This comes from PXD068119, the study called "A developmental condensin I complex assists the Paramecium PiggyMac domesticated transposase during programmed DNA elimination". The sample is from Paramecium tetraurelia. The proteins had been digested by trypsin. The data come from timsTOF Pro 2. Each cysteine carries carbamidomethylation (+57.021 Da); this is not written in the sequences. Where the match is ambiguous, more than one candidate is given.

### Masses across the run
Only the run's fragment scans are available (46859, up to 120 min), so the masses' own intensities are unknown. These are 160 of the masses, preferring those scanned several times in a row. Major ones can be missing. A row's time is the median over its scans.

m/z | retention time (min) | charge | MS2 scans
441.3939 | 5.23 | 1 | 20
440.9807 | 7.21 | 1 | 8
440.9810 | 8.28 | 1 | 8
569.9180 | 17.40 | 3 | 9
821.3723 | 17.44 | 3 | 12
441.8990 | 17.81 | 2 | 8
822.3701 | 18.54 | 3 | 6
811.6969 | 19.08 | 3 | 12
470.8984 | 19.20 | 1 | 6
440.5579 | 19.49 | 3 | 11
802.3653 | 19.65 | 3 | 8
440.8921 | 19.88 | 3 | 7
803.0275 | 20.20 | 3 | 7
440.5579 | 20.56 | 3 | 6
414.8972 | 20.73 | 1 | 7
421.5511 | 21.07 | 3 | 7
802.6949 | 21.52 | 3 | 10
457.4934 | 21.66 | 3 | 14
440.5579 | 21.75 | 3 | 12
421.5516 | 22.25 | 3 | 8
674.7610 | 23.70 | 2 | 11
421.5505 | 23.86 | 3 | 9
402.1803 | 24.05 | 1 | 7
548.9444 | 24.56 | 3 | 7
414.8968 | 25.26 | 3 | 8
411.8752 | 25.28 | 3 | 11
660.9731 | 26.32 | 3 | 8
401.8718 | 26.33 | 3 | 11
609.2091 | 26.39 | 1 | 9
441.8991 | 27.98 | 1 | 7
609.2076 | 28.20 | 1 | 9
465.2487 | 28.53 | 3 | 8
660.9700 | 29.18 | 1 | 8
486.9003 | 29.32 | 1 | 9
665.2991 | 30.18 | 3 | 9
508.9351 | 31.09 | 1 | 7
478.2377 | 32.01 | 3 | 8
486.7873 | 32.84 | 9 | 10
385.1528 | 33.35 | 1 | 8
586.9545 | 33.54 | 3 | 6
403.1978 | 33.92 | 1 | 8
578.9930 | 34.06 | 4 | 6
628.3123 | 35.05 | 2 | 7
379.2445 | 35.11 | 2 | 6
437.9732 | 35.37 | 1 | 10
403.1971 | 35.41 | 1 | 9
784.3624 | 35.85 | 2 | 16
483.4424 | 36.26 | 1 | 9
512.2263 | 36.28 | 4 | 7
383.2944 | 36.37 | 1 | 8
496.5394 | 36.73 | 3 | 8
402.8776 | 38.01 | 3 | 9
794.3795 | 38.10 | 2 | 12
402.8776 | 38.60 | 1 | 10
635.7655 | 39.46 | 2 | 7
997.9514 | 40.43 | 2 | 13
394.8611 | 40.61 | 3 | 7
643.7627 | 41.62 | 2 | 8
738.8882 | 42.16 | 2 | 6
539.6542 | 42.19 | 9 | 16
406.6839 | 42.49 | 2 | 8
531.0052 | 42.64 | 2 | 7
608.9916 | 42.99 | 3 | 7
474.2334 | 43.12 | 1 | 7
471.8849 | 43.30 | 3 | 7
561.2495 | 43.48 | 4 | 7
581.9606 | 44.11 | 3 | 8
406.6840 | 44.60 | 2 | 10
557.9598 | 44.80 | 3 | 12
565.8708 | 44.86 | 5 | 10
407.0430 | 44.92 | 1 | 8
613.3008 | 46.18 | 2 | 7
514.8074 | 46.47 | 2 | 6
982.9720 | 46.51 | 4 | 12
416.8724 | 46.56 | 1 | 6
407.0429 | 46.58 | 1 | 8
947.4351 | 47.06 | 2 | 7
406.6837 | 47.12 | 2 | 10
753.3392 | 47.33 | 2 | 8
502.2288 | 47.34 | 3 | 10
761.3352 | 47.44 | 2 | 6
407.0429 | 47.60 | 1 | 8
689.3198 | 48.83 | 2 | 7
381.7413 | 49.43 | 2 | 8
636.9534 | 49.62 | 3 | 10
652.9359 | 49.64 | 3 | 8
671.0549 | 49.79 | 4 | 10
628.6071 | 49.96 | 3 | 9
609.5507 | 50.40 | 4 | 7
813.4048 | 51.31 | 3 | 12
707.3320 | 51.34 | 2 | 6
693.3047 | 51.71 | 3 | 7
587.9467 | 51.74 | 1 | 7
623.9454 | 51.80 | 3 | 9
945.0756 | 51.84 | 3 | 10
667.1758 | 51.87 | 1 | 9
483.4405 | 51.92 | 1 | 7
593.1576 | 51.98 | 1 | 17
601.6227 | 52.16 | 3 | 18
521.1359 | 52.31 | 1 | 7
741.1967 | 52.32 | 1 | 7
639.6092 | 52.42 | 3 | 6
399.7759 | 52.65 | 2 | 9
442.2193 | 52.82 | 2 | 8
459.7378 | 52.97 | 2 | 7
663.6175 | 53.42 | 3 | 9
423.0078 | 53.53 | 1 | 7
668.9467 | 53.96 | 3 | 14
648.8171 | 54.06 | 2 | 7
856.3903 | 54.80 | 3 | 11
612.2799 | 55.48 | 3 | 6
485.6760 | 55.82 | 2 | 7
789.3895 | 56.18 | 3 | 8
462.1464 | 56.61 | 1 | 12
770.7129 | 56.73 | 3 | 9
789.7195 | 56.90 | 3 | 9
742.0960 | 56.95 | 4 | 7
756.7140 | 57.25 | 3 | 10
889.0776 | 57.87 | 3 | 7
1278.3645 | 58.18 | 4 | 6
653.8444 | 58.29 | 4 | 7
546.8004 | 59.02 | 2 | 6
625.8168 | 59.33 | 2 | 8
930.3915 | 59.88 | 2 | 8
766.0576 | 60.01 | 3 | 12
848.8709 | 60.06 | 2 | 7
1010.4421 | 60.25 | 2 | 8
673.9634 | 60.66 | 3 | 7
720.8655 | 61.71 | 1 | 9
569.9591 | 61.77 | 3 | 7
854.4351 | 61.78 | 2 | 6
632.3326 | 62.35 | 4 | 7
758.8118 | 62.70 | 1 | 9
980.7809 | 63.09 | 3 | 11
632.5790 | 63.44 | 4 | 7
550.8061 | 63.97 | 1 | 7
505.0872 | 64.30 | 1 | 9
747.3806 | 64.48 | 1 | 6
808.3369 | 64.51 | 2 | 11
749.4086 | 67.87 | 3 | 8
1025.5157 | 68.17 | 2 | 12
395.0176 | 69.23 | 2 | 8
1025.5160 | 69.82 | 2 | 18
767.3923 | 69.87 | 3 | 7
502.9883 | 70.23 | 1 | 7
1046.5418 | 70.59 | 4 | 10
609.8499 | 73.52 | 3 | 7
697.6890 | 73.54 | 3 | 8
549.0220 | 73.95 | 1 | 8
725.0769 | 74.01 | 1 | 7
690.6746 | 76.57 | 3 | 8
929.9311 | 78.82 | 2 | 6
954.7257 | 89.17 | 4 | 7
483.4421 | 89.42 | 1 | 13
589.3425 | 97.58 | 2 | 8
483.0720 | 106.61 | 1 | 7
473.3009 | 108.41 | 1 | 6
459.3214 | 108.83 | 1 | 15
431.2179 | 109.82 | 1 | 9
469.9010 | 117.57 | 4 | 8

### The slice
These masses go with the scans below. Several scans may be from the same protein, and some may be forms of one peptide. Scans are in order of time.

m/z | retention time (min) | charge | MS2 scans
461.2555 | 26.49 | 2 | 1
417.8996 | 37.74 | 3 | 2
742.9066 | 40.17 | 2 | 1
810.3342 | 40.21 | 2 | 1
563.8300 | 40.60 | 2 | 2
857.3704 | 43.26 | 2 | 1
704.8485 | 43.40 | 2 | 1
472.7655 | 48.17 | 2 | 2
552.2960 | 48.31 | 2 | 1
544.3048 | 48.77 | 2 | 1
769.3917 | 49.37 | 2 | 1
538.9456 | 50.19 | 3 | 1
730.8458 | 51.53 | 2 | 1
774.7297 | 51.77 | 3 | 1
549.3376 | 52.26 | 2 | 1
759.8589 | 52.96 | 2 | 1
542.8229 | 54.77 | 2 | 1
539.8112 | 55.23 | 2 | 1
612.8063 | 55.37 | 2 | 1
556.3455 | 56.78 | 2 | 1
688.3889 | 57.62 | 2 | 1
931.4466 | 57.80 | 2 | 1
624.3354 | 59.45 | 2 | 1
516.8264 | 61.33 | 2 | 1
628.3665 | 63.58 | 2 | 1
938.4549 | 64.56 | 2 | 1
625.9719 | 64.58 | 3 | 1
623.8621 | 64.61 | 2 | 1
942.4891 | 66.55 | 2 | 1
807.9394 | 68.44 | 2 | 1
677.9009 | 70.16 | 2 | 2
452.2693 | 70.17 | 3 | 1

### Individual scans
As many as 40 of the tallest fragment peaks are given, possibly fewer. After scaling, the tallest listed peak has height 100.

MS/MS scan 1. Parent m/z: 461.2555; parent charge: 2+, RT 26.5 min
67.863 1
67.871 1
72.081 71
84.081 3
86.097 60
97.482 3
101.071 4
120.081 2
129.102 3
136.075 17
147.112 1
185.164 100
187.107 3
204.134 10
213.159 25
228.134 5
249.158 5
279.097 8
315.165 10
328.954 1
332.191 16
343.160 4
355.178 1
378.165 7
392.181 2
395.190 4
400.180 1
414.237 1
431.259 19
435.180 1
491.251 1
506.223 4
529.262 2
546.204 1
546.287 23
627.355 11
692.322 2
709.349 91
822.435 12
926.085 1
Candidate: VLYDVQGK
Confidence in the match: near certain, 99%
Source protein: Uncharacterized protein (GSPATT00017030001, A0DHZ2)
Fragment assignments: 147.112 -> y1 | 204.134 -> y2 | 332.191 -> y3 | 431.259 -> y4 | 546.287 -> y5 | 709.349 -> y6 | 355.178 -> y6++ | 822.435 -> y7 | 213.159 -> b2 | 491.251 -> b4 | 129.102 -> y1-H2O | 187.107 -> y2-NH3 | 315.165 -> y3-NH3 | 414.237 -> y4-NH3 | 529.262 -> y5-NH3 | 692.322 -> y6-NH3 | 185.164 -> a2 | 228.134 -> VQ internal | 279.097 -> YD internal | 343.160 -> DVQ internal | 378.165 -> YDV internal | 392.181 -> LYD internal | 400.180 -> DVQG internal | 506.223 -> YDVQ internal | 72.081 -> imm(V) | 84.081 -> imm(K-NH3) | 86.097 -> imm(L/I) | 101.071 -> imm(Q) | 136.075 -> imm(Y)

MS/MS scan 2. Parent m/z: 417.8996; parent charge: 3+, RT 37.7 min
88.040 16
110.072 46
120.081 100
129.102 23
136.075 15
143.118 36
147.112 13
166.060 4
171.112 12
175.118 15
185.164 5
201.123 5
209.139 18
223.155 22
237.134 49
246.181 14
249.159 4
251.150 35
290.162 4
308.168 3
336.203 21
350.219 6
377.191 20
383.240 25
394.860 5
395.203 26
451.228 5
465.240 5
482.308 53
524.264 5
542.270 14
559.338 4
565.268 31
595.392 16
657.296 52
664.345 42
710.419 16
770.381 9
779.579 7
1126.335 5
Candidate: HLGSFDIVHVK
Confidence in the match: near certain, 99%
Source protein: Uncharacterized protein (GSPATT00017030001, A0DHZ2)
Fragment assignments: 147.112 -> y1 | 246.181 -> y2 | 383.240 -> y3 | 482.308 -> y4 | 595.392 -> y5 | 710.419 -> y6 | 251.150 -> b2 | 308.168 -> b3 | 395.203 -> b4 | 542.270 -> b5 | 657.296 -> b6 | 770.381 -> b7 | 129.102 -> y1-H2O | 290.162 -> b3-H2O | 377.191 -> b4-H2O | 524.264 -> b5-H2O | 223.155 -> a2 | 143.118 -> LG-CO internal | 171.112 -> LG internal | 209.139 -> VH-CO internal | 237.134 -> VH internal | 336.203 -> VHV internal | 350.219 -> IVH internal | 88.040 -> imm(D) | 110.072 -> imm(H) | 120.081 -> imm(F)

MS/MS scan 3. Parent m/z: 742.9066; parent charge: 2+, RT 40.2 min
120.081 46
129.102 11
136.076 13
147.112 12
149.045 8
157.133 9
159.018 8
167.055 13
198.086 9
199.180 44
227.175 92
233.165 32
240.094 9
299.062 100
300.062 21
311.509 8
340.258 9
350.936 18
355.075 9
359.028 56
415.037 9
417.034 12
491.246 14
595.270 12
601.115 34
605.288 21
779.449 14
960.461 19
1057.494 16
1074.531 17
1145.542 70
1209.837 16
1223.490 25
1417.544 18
Candidate: LLIANGANINSQEK
Confidence in the match: near certain, 99%
Source protein: Poly [ADP-ribose] polymerase (GSPATT00001373001, A0CWK3)
Fragment assignments: 147.112 -> y1 | 491.246 -> y4 | 605.288 -> y5 | 960.461 -> y9 | 1074.531 -> y10 | 1145.542 -> y11 | 227.175 -> b2 | 340.258 -> b3 | 129.102 -> y1-H2O | 1057.494 -> y10-NH3 | 199.180 -> a2

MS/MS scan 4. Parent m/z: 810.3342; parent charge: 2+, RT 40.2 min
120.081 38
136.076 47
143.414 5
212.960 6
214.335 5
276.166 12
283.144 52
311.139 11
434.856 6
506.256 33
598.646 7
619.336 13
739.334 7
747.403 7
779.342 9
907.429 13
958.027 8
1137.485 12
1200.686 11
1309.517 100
Candidate: FYGDDDCQITETR
Confidence in the match: near certain, 99%
Source protein: DNA polymerase (GSPATT00008489001, A0CMJ3)
Fragment assignments: 276.166 -> y2 | 506.256 -> y4 | 619.336 -> y5 | 747.403 -> y6 | 907.429 -> y7 | 1137.485 -> y9 | 1309.517 -> y11 | 311.139 -> b2 | 283.144 -> a2 | 120.081 -> imm(F) | 136.076 -> imm(Y)

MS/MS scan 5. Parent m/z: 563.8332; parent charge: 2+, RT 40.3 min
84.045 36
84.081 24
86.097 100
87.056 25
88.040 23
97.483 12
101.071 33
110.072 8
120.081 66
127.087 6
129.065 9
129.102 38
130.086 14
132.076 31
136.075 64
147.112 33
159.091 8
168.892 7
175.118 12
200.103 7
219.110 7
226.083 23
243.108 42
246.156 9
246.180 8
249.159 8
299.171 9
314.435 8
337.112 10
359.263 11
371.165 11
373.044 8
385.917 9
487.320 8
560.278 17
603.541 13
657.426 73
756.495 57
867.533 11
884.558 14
Candidate: NQQVGLQLVK
Confidence in the match: near certain, 99%
Source protein: DNA polymerase (GSPATT00008489001, A0CMJ3)
Fragment assignments: 147.112 -> y1 | 246.180 -> y2 | 359.263 -> y3 | 487.320 -> y4 | 657.426 -> y6 | 756.495 -> y7 | 884.558 -> y8 | 243.108 -> b2 | 371.165 -> b3 | 129.102 -> y1-H2O | 130.086 -> y1-NH3 | 867.533 -> y8-NH3 | 226.083 -> b2-NH3 | 87.056 -> a1 | 299.171 -> GLQ internal | 84.045 -> imm(Q-NH3) | 84.081 -> imm(K-NH3) | 86.097 -> imm(L/I) | 101.071 -> imm(Q)

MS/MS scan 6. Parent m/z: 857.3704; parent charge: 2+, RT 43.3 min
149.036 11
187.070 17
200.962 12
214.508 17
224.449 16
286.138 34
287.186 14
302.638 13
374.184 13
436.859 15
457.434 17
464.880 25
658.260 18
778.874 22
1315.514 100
Candidate: GEVIPCEEEM[Oxidation]DVYK
Confidence in the match: toss-up, 60%
Source protein: DNA polymerase (GSPATT00008489001, A0CMJ3), if the peptide is right
Fragment assignments: 1315.514 -> y10 | 658.260 -> y10++ | 187.070 -> b2 | 286.138 -> b3

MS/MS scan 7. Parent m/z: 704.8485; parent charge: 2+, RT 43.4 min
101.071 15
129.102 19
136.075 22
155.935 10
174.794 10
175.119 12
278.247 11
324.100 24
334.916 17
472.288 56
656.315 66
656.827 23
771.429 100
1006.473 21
Candidate: YCQSVGIEPSLR
Confidence in the match: very likely, 90%
Source protein: glutamate dehydrogenase [NAD(P)(+)] (GSPATT00015600001, A0DCF5)
Fragment assignments: 175.119 -> y1 | 472.288 -> y4 | 771.429 -> y7 | 324.100 -> b2 | 101.071 -> imm(Q) | 136.075 -> imm(Y)

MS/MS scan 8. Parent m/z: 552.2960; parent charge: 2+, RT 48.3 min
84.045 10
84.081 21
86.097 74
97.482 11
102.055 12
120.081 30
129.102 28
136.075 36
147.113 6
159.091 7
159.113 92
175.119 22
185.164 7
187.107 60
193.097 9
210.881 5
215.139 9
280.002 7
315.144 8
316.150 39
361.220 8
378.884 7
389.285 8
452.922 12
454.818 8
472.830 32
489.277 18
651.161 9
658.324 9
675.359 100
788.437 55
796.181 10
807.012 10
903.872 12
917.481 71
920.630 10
Candidate: SVEIWQSVR
Confidence in the match: near certain, 99%
Source protein: Uncharacterized protein (GSPATT00017030001, A0DHZ2)
Fragment assignments: 175.119 -> y1 | 361.220 -> y3 | 489.277 -> y4 | 675.359 -> y5 | 788.437 -> y6 | 917.481 -> y7 | 187.107 -> b2 | 316.150 -> b3 | 658.324 -> y5-NH3 | 159.113 -> a2 | 315.144 -> WQ internal | 84.045 -> imm(E-H2O) | 86.097 -> imm(L/I) | 102.055 -> imm(E) | 159.091 -> imm(W)

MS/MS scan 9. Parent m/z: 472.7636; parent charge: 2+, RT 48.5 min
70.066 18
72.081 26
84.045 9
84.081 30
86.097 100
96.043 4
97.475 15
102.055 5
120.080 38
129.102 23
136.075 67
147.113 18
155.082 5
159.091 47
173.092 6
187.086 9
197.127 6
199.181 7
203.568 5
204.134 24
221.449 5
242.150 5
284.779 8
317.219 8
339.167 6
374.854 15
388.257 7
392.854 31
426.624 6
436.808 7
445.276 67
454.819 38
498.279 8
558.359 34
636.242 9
Candidate: EAWIGAIGK
Confidence in the match: near certain, 99%
Source protein: PH domain-containing protein (GSPATT00003546001, A0E5W6)
Fragment assignments: 147.113 -> y1 | 204.134 -> y2 | 317.219 -> y3 | 388.257 -> y4 | 445.276 -> y5 | 558.359 -> y6 | 129.102 -> y1-H2O | 102.055 -> a1 | 173.092 -> a2 | 242.150 -> IGA internal | 84.045 -> imm(E-H2O) | 84.081 -> imm(K-NH3) | 86.097 -> imm(L/I) | 159.091 -> imm(W)

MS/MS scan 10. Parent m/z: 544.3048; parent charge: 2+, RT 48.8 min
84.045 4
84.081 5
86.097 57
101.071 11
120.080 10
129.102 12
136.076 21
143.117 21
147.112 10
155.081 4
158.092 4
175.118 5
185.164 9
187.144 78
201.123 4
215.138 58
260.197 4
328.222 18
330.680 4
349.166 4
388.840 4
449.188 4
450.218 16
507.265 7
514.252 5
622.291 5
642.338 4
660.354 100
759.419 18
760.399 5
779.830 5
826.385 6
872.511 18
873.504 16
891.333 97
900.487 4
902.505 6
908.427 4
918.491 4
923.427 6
Candidate: LTNVDVDALK
Confidence in the match: likely, 70%
Source protein: Transmembrane protein (GSPATT00012326001, A0D185), if the peptide is right
Fragment assignments: 147.112 -> y1 | 260.197 -> y2 | 660.354 -> y6 | 330.680 -> y6++ | 759.419 -> y7 | 215.138 -> b2 | 642.338 -> b6 | 129.102 -> y1-H2O | 187.144 -> a2 | 84.081 -> imm(K-NH3) | 86.097 -> imm(L/I)

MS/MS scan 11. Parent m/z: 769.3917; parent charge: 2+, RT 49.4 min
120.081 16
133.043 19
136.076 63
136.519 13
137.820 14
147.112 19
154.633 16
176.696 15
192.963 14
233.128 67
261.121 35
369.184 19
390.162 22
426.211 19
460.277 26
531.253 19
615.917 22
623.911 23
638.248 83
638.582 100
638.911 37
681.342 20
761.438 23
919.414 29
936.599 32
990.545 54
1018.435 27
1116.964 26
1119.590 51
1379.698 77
Candidate: GTPYETQSLTDVVK
Confidence in the match: very likely, 90%
Source protein: Superoxide dismutase (GSPATT00035687001, A0C6Z1)
Fragment assignments: 147.112 -> y1 | 460.277 -> y4 | 761.438 -> y7 | 990.545 -> y9 | 1119.590 -> y10 | 1379.698 -> y12 | 681.342 -> y12-H2O++ | 390.162 -> PYE internal | 136.076 -> imm(Y)

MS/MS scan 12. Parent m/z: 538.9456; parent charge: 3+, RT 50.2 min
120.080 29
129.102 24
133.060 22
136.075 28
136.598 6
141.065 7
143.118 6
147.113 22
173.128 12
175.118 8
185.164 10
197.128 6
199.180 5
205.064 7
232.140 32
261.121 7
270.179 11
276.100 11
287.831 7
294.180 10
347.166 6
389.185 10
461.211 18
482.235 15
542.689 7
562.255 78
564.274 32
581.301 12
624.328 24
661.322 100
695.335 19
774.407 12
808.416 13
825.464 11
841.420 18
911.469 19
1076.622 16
Candidate: VGPNNVPYIVTNDGR
Confidence in the match: near certain, 99%
Source protein: a variant or close relative of Uncharacterized protein (GSPATT00017030001, A0DHZ2)
Fragment assignments: 175.118 -> y1 | 232.140 -> y2 | 347.166 -> y3 | 461.211 -> y4 | 562.255 -> y5 | 661.322 -> y6 | 774.407 -> y7 | 482.235 -> b5 | 581.301 -> b6 | 841.420 -> b8 | 564.274 -> b6-NH3 | 129.102 -> a2 | 197.128 -> VP internal | 261.121 -> PY internal | 136.075 -> imm(Y)

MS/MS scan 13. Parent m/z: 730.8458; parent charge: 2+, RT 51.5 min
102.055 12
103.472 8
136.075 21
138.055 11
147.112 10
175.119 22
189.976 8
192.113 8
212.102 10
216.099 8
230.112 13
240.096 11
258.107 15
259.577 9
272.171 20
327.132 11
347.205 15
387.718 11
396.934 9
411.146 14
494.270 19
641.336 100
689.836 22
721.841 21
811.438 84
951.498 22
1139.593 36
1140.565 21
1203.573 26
Candidate: QESTGM[Oxidation]GIFFATR
Confidence in the match: near certain, 99%
Source protein: glutamate dehydrogenase [NAD(P)(+)] (GSPATT00015600001, A0DCF5)
Fragment assignments: 175.119 -> y1 | 347.205 -> y3 | 494.270 -> y4 | 641.336 -> y5 | 811.438 -> y7 | 1203.573 -> y11 | 258.107 -> b2 | 951.498 -> y9-CH4SO | 240.096 -> b2-H2O | 327.132 -> b3-H2O | 230.112 -> a2 | 721.841 -> parent-H2O++ | 102.055 -> imm(E)

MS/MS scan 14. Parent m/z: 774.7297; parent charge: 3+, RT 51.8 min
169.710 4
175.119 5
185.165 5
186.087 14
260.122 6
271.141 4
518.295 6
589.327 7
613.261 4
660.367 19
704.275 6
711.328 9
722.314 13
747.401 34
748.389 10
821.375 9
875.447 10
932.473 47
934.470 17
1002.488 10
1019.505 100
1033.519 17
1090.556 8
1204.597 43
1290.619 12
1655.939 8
Candidate: GDDPTHVVIVGGGVSGQSAAETLR
Confidence in the match: near certain, 99%
Source protein: Rieske domain-containing protein (GSPATT00011378001, A0CYB1)
Fragment assignments: 175.119 -> y1 | 518.295 -> y4 | 589.327 -> y5 | 660.367 -> y6 | 747.401 -> y7 | 875.447 -> y8 | 932.473 -> y9 | 1019.505 -> y10 | 722.314 -> b7 | 821.375 -> b8 | 934.470 -> b9 | 1033.519 -> b10 | 1090.556 -> b11 | 1204.597 -> b13 | 1002.488 -> y10-NH3 | 186.087 -> GQ internal | 271.141 -> VGGG internal

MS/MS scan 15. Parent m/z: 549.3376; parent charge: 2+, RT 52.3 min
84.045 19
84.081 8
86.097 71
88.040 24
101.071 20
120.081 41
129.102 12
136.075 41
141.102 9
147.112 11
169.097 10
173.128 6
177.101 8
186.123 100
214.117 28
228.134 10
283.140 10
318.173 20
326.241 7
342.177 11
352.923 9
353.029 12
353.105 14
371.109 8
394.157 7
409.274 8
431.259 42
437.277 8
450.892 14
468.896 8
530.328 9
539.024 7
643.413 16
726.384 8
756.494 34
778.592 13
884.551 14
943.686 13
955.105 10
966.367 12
Candidate: NVQLLVIGNK
Confidence in the match: near certain, 99%
Source protein: a variant or close relative of Chromosome undetermined scaffold_38, whole genome shotgun sequence (rab_A55, Q3SDK3)
Fragment assignments: 147.112 -> y1 | 318.173 -> y3 | 431.259 -> y4 | 530.328 -> y5 | 643.413 -> y6 | 756.494 -> y7 | 884.551 -> y8 | 214.117 -> b2 | 342.177 -> b3 | 129.102 -> y1-H2O | 186.123 -> a2 | 228.134 -> VQ internal | 326.241 -> LLV internal | 84.045 -> imm(Q-NH3) | 84.081 -> imm(K-NH3) | 86.097 -> imm(L/I) | 101.071 -> imm(Q)

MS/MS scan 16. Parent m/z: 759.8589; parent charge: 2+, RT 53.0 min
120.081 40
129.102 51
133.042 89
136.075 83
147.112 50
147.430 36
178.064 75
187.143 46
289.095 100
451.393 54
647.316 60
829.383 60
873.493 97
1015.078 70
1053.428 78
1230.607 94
Candidate: CQNNEIIEELEK
Confidence in the match: very likely, 90%
Source protein: DNA polymerase (GSPATT00008489001, A0CMJ3)
Fragment assignments: 147.112 -> y1 | 647.316 -> y5 | 873.493 -> y7 | 1230.607 -> y10 | 289.095 -> b2 | 129.102 -> y1-H2O | 133.042 -> a1

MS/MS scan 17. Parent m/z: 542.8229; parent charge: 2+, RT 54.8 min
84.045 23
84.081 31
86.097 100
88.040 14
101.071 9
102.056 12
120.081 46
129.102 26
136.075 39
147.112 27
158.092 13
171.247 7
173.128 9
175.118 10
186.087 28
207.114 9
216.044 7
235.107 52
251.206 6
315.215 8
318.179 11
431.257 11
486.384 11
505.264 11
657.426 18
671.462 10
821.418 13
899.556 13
Candidate: NAELLLLGNK
Confidence in the match: very likely, 85%
Source protein: Chromosome undetermined scaffold_38, whole genome shotgun sequence (rab_A55, Q3SDK3)
Fragment assignments: 147.112 -> y1 | 318.179 -> y3 | 431.257 -> y4 | 657.426 -> y6 | 899.556 -> y8 | 186.087 -> b2 | 129.102 -> y1-H2O | 158.092 -> a2 | 84.045 -> imm(E-H2O) | 84.081 -> imm(K-NH3) | 86.097 -> imm(L/I) | 102.056 -> imm(E)

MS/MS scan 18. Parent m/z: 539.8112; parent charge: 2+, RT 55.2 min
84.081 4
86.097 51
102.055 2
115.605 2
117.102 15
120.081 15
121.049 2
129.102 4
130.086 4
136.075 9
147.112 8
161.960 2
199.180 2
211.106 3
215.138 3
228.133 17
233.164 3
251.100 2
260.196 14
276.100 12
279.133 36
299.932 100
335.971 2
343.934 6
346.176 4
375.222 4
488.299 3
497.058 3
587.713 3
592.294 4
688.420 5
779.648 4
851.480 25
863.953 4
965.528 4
Candidate: VQYSLIDIK
Confidence in the match: very likely, 95%
Source protein: Uncharacterized protein (GSPATT00017030001, A0DHZ2)
Fragment assignments: 147.112 -> y1 | 260.196 -> y2 | 375.222 -> y3 | 488.299 -> y4 | 688.420 -> y6 | 851.480 -> y7 | 228.133 -> b2 | 129.102 -> y1-H2O | 130.086 -> y1-NH3 | 211.106 -> b2-NH3 | 84.081 -> imm(K-NH3) | 86.097 -> imm(L/I) | 136.075 -> imm(Y)

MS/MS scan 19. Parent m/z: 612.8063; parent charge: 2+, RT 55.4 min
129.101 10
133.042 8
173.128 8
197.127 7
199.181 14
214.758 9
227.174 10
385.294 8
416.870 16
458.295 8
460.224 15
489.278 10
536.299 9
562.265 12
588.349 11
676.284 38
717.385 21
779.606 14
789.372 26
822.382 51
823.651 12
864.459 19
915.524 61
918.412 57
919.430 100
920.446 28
Candidate: CSLFEVSNIR
Confidence in the match: very likely, 90%
Source protein: Uncharacterized protein (GSPATT00005249001, A0BPN2)
Fragment assignments: 489.278 -> y4 | 588.349 -> y5 | 717.385 -> y6 | 864.459 -> y7 | 133.042 -> a1

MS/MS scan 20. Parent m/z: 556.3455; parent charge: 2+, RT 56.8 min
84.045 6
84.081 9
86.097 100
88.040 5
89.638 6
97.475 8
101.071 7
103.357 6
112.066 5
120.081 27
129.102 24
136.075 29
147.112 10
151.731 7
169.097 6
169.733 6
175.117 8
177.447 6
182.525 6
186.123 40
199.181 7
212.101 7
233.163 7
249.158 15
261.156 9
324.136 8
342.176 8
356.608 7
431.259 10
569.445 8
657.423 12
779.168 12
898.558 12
Candidate: NVQLLIIGNK
Confidence in the match: very likely, 90%
Source protein: a variant or close relative of Chromosome undetermined scaffold_38, whole genome shotgun sequence (rab_A55, Q3SDK3)
Fragment assignments: 147.112 -> y1 | 261.156 -> y2 | 431.259 -> y4 | 657.423 -> y6 | 898.558 -> y8 | 342.176 -> b3 | 129.102 -> y1-H2O | 186.123 -> a2 | 84.045 -> imm(Q-NH3) | 84.081 -> imm(K-NH3) | 86.097 -> imm(L/I) | 101.071 -> imm(Q)

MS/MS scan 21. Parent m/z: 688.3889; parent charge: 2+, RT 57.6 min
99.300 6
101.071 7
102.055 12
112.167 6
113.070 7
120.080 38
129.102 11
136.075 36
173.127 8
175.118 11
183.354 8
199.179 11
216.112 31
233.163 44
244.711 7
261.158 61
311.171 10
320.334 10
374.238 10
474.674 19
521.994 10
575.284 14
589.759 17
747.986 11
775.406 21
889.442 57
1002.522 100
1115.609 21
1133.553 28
Candidate: FLILNTVGNTQR
Confidence in the match: near certain, 99%
Source protein: Condensin-2 complex subunit H2 C-terminal domain-containing protein (GSPATT00010063001, A0CSM4)
Fragment assignments: 175.118 -> y1 | 575.284 -> y5 | 775.406 -> y7 | 889.442 -> y8 | 1002.522 -> y9 | 1115.609 -> y10 | 261.158 -> b2 | 374.238 -> b3 | 233.163 -> a2 | 101.071 -> imm(Q) | 120.080 -> imm(F)

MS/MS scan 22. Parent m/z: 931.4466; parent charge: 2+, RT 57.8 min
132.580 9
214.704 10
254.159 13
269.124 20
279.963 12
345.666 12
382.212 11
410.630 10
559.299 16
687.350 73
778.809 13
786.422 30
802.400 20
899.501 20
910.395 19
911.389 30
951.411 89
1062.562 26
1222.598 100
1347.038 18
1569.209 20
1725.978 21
Candidate: EEPGNICYIVGGNNIGR
Confidence in the match: very likely, 90%
Source protein: a variant or close relative of Uncharacterized protein (GSPATT00017030001, A0DHZ2)
Fragment assignments: 687.350 -> y7 | 786.422 -> y8 | 899.501 -> y9 | 1062.562 -> y10 | 1222.598 -> y11 | 802.400 -> y15++ | 269.124 -> PGN internal

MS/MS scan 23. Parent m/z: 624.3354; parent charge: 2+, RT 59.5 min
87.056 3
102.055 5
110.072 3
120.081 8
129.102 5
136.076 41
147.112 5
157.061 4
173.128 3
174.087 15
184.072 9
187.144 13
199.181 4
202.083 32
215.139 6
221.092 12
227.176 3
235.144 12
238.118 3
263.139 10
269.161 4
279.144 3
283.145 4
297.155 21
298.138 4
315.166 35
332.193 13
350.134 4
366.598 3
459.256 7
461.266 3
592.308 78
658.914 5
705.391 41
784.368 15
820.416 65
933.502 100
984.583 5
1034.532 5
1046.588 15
Candidate: NSILDLPYGGAK
Confidence in the match: near certain, 99%
Source protein: glutamate dehydrogenase [NAD(P)(+)] (GSPATT00015600001, A0DCF5)
Fragment assignments: 147.112 -> y1 | 332.193 -> y4 | 592.308 -> y6 | 705.391 -> y7 | 820.416 -> y8 | 933.502 -> y9 | 1046.588 -> y10 | 202.083 -> b2 | 315.166 -> b3 | 129.102 -> y1-H2O | 184.072 -> b2-H2O | 297.155 -> b3-H2O | 298.138 -> b3-NH3 | 87.056 -> a1 | 174.087 -> a2 | 199.181 -> IL-CO internal | 221.092 -> YG internal | 227.176 -> IL internal | 136.076 -> imm(Y)

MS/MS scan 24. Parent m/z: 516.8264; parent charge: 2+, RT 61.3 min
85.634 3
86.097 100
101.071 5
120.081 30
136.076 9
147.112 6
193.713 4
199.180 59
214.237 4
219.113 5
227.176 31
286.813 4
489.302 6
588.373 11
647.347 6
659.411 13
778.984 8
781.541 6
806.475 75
Candidate: LLFAVQTLK
Confidence in the match: near certain, 99%
Source protein: Uncharacterized protein (GSPATT00017030001, A0DHZ2)
Fragment assignments: 147.112 -> y1 | 489.302 -> y4 | 588.373 -> y5 | 659.411 -> y6 | 806.475 -> y7 | 227.176 -> b2 | 199.180 -> a2 | 219.113 -> FA internal | 86.097 -> imm(L/I) | 101.071 -> imm(Q) | 120.081 -> imm(F)

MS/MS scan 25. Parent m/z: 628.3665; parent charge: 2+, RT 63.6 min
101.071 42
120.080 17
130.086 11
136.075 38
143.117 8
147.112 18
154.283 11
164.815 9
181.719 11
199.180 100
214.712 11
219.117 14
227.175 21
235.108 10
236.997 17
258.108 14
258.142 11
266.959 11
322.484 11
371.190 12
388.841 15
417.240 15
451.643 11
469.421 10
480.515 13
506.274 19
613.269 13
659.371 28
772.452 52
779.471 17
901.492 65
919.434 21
Candidate: LLQEIIEAAQK
Confidence in the match: near certain, 99%
Source protein: Uncharacterized protein (GSPATT00012836001, A0D2R1)
Fragment assignments: 147.112 -> y1 | 417.240 -> y4 | 659.371 -> y6 | 772.452 -> y7 | 901.492 -> y8 | 227.175 -> b2 | 130.086 -> y1-NH3 | 258.142 -> y2-NH3 | 506.274 -> y9-H2O++ | 199.180 -> a2 | 258.108 -> QE internal | 371.190 -> LQE internal | 101.071 -> imm(Q)

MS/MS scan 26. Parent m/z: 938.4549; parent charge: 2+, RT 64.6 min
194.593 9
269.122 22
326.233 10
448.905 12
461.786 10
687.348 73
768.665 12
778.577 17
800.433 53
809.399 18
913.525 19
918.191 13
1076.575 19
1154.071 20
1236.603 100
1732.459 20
Candidate: EEPGNICYIIGGNNIGR
Confidence in the match: toss-up, 45%
Could also be: EEPGNLCYIIGGNNIGR, toss-up, 45%
I/L variants: identical fragment masses.
Source protein: Uncharacterized protein (GSPATT00017030001, A0DHZ2)
Fragment assignments for the leading candidate: 687.348 -> y7 | 800.433 -> y8 | 913.525 -> y9 | 1076.575 -> y10 | 1236.603 -> y11 | 809.399 -> y15++ | 269.122 -> PGN internal

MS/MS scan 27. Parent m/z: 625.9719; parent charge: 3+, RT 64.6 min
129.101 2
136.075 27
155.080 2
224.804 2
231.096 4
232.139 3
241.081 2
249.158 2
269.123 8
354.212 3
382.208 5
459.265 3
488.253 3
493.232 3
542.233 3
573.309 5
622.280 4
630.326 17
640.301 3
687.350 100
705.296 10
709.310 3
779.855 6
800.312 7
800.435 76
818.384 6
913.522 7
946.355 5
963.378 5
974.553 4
Candidate: EEPGNICYIIGGNNIGR
Confidence in the match: toss-up, 50%
Could also be: EEPGNLCYIIGGNNIGR, toss-up, 50%
I/L variants: identical fragment masses.
Source protein: Uncharacterized protein (GSPATT00017030001, A0DHZ2)
Fragment assignments for the leading candidate: 232.139 -> y2 | 459.265 -> y4 | 573.309 -> y5 | 630.326 -> y6 | 687.350 -> y7 | 800.435 -> y8 | 913.522 -> y9 | 640.301 -> b6 | 800.312 -> b7 | 963.378 -> b8 | 241.081 -> b2-H2O | 622.280 -> b6-H2O | 946.355 -> b8-NH3 | 231.096 -> a2 | 155.080 -> PG internal | 269.123 -> PGN internal | 382.208 -> PGNI internal | 542.233 -> PGNIC internal | 705.296 -> PGNICY internal | 136.075 -> imm(Y)

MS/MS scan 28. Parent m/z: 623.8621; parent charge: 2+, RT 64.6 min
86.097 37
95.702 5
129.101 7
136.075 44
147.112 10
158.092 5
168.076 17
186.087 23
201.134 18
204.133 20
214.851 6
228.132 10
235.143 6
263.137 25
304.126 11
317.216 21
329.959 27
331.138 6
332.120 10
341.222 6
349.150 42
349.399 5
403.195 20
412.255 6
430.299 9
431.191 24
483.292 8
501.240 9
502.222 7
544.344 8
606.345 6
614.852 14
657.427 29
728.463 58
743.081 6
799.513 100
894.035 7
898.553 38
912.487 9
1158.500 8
Candidate: QGYVAALNILGK
Confidence in the match: near certain, 99%
Source protein: Rieske domain-containing protein (GSPATT00011378001, A0CYB1)
Fragment assignments: 147.112 -> y1 | 204.133 -> y2 | 317.216 -> y3 | 430.299 -> y4 | 544.344 -> y5 | 657.427 -> y6 | 728.463 -> y7 | 186.087 -> b2 | 349.150 -> b3 | 129.101 -> y1-H2O | 168.076 -> b2-H2O | 331.138 -> b3-H2O | 332.120 -> b3-NH3 | 431.191 -> b4-NH3 | 501.240 -> b5-H2O | 502.222 -> b5-NH3 | 912.487 -> b9-H2O | 158.092 -> a2 | 614.852 -> parent-H2O++ | 228.132 -> LN internal | 235.143 -> YV-CO internal | 263.137 -> YV internal | 412.255 -> ALNI internal | 86.097 -> imm(L/I) | 136.075 -> imm(Y)

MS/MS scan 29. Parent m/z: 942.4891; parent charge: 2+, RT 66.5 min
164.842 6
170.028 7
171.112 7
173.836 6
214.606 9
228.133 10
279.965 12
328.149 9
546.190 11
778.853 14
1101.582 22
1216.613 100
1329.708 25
Candidate: INPTEIDTDQQDLLLR
Confidence in the match: very likely, 90%
Source protein: Condensin-2 complex subunit H2 C-terminal domain-containing protein (GSPATT00010063001, A0CSM4)
Fragment assignments: 1101.582 -> y9 | 1216.613 -> y10 | 1329.708 -> y11 | 228.133 -> b2 | 328.149 -> PTE internal

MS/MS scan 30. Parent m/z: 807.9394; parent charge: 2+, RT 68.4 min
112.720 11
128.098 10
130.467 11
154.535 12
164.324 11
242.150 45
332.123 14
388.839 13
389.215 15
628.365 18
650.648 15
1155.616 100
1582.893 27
Candidate: LQFAPEVTTPGDVLK
Confidence in the match: very likely, 90%
Source protein: DUF2804 domain-containing protein (GSPATT00005309001, A0BPU2)
Fragment assignments: 628.365 -> y6 | 1155.616 -> y11 | 242.150 -> b2 | 389.215 -> b3

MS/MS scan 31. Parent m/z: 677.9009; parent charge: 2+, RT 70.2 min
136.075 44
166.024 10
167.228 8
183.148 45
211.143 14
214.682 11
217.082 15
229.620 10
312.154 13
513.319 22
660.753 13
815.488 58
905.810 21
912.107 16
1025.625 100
Candidate: ESIPLSVILQQK
Confidence in the match: very likely, 90%
Source protein: Uncharacterized protein (GSPATT00017030001, A0DHZ2)
Fragment assignments: 815.488 -> y7 | 1025.625 -> y9 | 513.319 -> y9++ | 217.082 -> b2 | 312.154 -> b3-H2O | 183.148 -> IP-CO internal | 211.143 -> IP internal

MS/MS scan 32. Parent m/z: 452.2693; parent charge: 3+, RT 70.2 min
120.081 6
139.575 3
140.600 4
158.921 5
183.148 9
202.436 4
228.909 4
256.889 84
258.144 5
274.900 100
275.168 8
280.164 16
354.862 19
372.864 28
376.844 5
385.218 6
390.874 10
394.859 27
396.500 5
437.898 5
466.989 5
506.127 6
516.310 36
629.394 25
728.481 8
Candidate: ESIPLSVILQQK
Confidence in the match: very likely, 90%
Source protein: Uncharacterized protein (GSPATT00017030001, A0DHZ2)
Fragment assignments: 275.168 -> y2 | 516.310 -> y4 | 629.394 -> y5 | 728.481 -> y6 | 258.144 -> y2-NH3 | 385.218 -> y3-H2O

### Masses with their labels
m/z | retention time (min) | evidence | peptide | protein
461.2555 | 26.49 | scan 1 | VLYDVQGK | Uncharacterized protein (A0DHZ2)
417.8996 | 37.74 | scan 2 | HLGSFDIVHVK | Uncharacterized protein (A0DHZ2)
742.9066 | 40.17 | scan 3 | LLIANGANINSQEK | Poly [ADP-ribose] polymerase (A0CWK3)
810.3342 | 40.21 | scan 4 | FYGDDDCQITETR | DNA polymerase (A0CMJ3)
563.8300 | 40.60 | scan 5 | NQQVGLQLVK | DNA polymerase (A0CMJ3)
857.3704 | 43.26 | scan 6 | GEVIPCEEEM[Oxidation]DVYK (uncertain) | DNA polymerase (A0CMJ3), if the peptide is right
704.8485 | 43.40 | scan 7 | YCQSVGIEPSLR | glutamate dehydrogenase [NAD(P)(+)] (A0DCF5)
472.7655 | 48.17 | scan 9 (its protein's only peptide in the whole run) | EAWIGAIGK | PH domain-containing protein (A0E5W6) (rests on one peptide)
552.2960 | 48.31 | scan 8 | SVEIWQSVR | Uncharacterized protein (A0DHZ2)
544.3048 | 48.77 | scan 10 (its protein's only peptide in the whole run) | LTNVDVDALK (uncertain) | Transmembrane protein (A0D185), if the peptide is right (rests on one peptide)
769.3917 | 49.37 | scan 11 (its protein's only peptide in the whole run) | GTPYETQSLTDVVK | Superoxide dismutase (A0C6Z1) (rests on one peptide)
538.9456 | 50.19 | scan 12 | VGPNNVPYIVTNDGR | a variant or close relative of Uncharacterized protein (A0DHZ2)
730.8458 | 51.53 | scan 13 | QESTGM[Oxidation]GIFFATR | glutamate dehydrogenase [NAD(P)(+)] (A0DCF5)
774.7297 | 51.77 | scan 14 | GDDPTHVVIVGGGVSGQSAAETLR | Rieske domain-containing protein (A0CYB1)
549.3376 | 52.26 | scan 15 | NVQLLVIGNK | a variant or close relative of Chromosome undetermined scaffold_38, whole genome shotgun sequence (Q3SDK3)
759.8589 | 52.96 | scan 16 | CQNNEIIEELEK | DNA polymerase (A0CMJ3)
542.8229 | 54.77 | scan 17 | NAELLLLGNK | Chromosome undetermined scaffold_38, whole genome shotgun sequence (Q3SDK3)
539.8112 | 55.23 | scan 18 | VQYSLIDIK | Uncharacterized protein (A0DHZ2)
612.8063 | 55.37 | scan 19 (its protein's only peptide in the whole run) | CSLFEVSNIR | Uncharacterized protein (A0BPN2) (rests on one peptide)
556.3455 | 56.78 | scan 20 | NVQLLIIGNK | a variant or close relative of Chromosome undetermined scaffold_38, whole genome shotgun sequence (Q3SDK3)
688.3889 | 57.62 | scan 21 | FLILNTVGNTQR | Condensin-2 complex subunit H2 C-terminal domain-containing protein (A0CSM4)
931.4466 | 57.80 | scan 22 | EEPGNICYIVGGNNIGR | a variant or close relative of Uncharacterized protein (A0DHZ2)
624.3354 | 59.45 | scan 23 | NSILDLPYGGAK | glutamate dehydrogenase [NAD(P)(+)] (A0DCF5)
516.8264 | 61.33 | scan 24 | LLFAVQTLK | Uncharacterized protein (A0DHZ2)
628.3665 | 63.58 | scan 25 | LLQEIIEAAQK | Uncharacterized protein (A0D2R1)
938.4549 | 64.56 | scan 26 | EEPGNICYIIGGNNIGR (I or L uncertain) | Uncharacterized protein (A0DHZ2)
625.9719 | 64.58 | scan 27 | EEPGNICYIIGGNNIGR (I or L uncertain) | Uncharacterized protein (A0DHZ2)
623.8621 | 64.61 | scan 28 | QGYVAALNILGK | Rieske domain-containing protein (A0CYB1)
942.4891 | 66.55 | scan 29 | INPTEIDTDQQDLLLR | Condensin-2 complex subunit H2 C-terminal domain-containing protein (A0CSM4)
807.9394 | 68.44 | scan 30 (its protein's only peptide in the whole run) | LQFAPEVTTPGDVLK | DUF2804 domain-containing protein (A0BPU2) (rests on one peptide)
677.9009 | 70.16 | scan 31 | ESIPLSVILQQK | Uncharacterized protein (A0DHZ2)
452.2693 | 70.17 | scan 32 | ESIPLSVILQQK | Uncharacterized protein (A0DHZ2)

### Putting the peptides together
- Scans 1, 2, 8, 12, 18, 22, 24, 26, 27, 31 and 32: 9 peptides of Uncharacterized protein (GSPATT00017030001, A0DHZ2) or of its close relatives.
- Scans 4, 5 and 16: 3 peptides of DNA polymerase (GSPATT00008489001, A0CMJ3). These scans cover residues 214-226, 288-299 and 412-421 of its 616 residues. Scan 6 may belong here too.
- Scans 7, 13 and 23: 3 peptides of glutamate dehydrogenase [NAD(P)(+)] (GSPATT00015600001, A0DCF5). These scans cover residues 114-125, 211-223 and 231-242 of its 275 residues.
- Scans 14 and 28: 2 peptides of Rieske domain-containing protein (GSPATT00011378001, A0CYB1). These scans cover residues 167-190 and 468-479 of its 594 residues.
- Scans 15, 17 and 20: 3 peptides of Chromosome undetermined scaffold_38, whole genome shotgun sequence (rab_A55, Q3SDK3) or of its close relatives.
- Scans 21 and 29: 2 peptides of Condensin-2 complex subunit H2 C-terminal domain-containing protein (GSPATT00010063001, A0CSM4). These scans cover residues 332-347 and 543-554 of its 750 residues.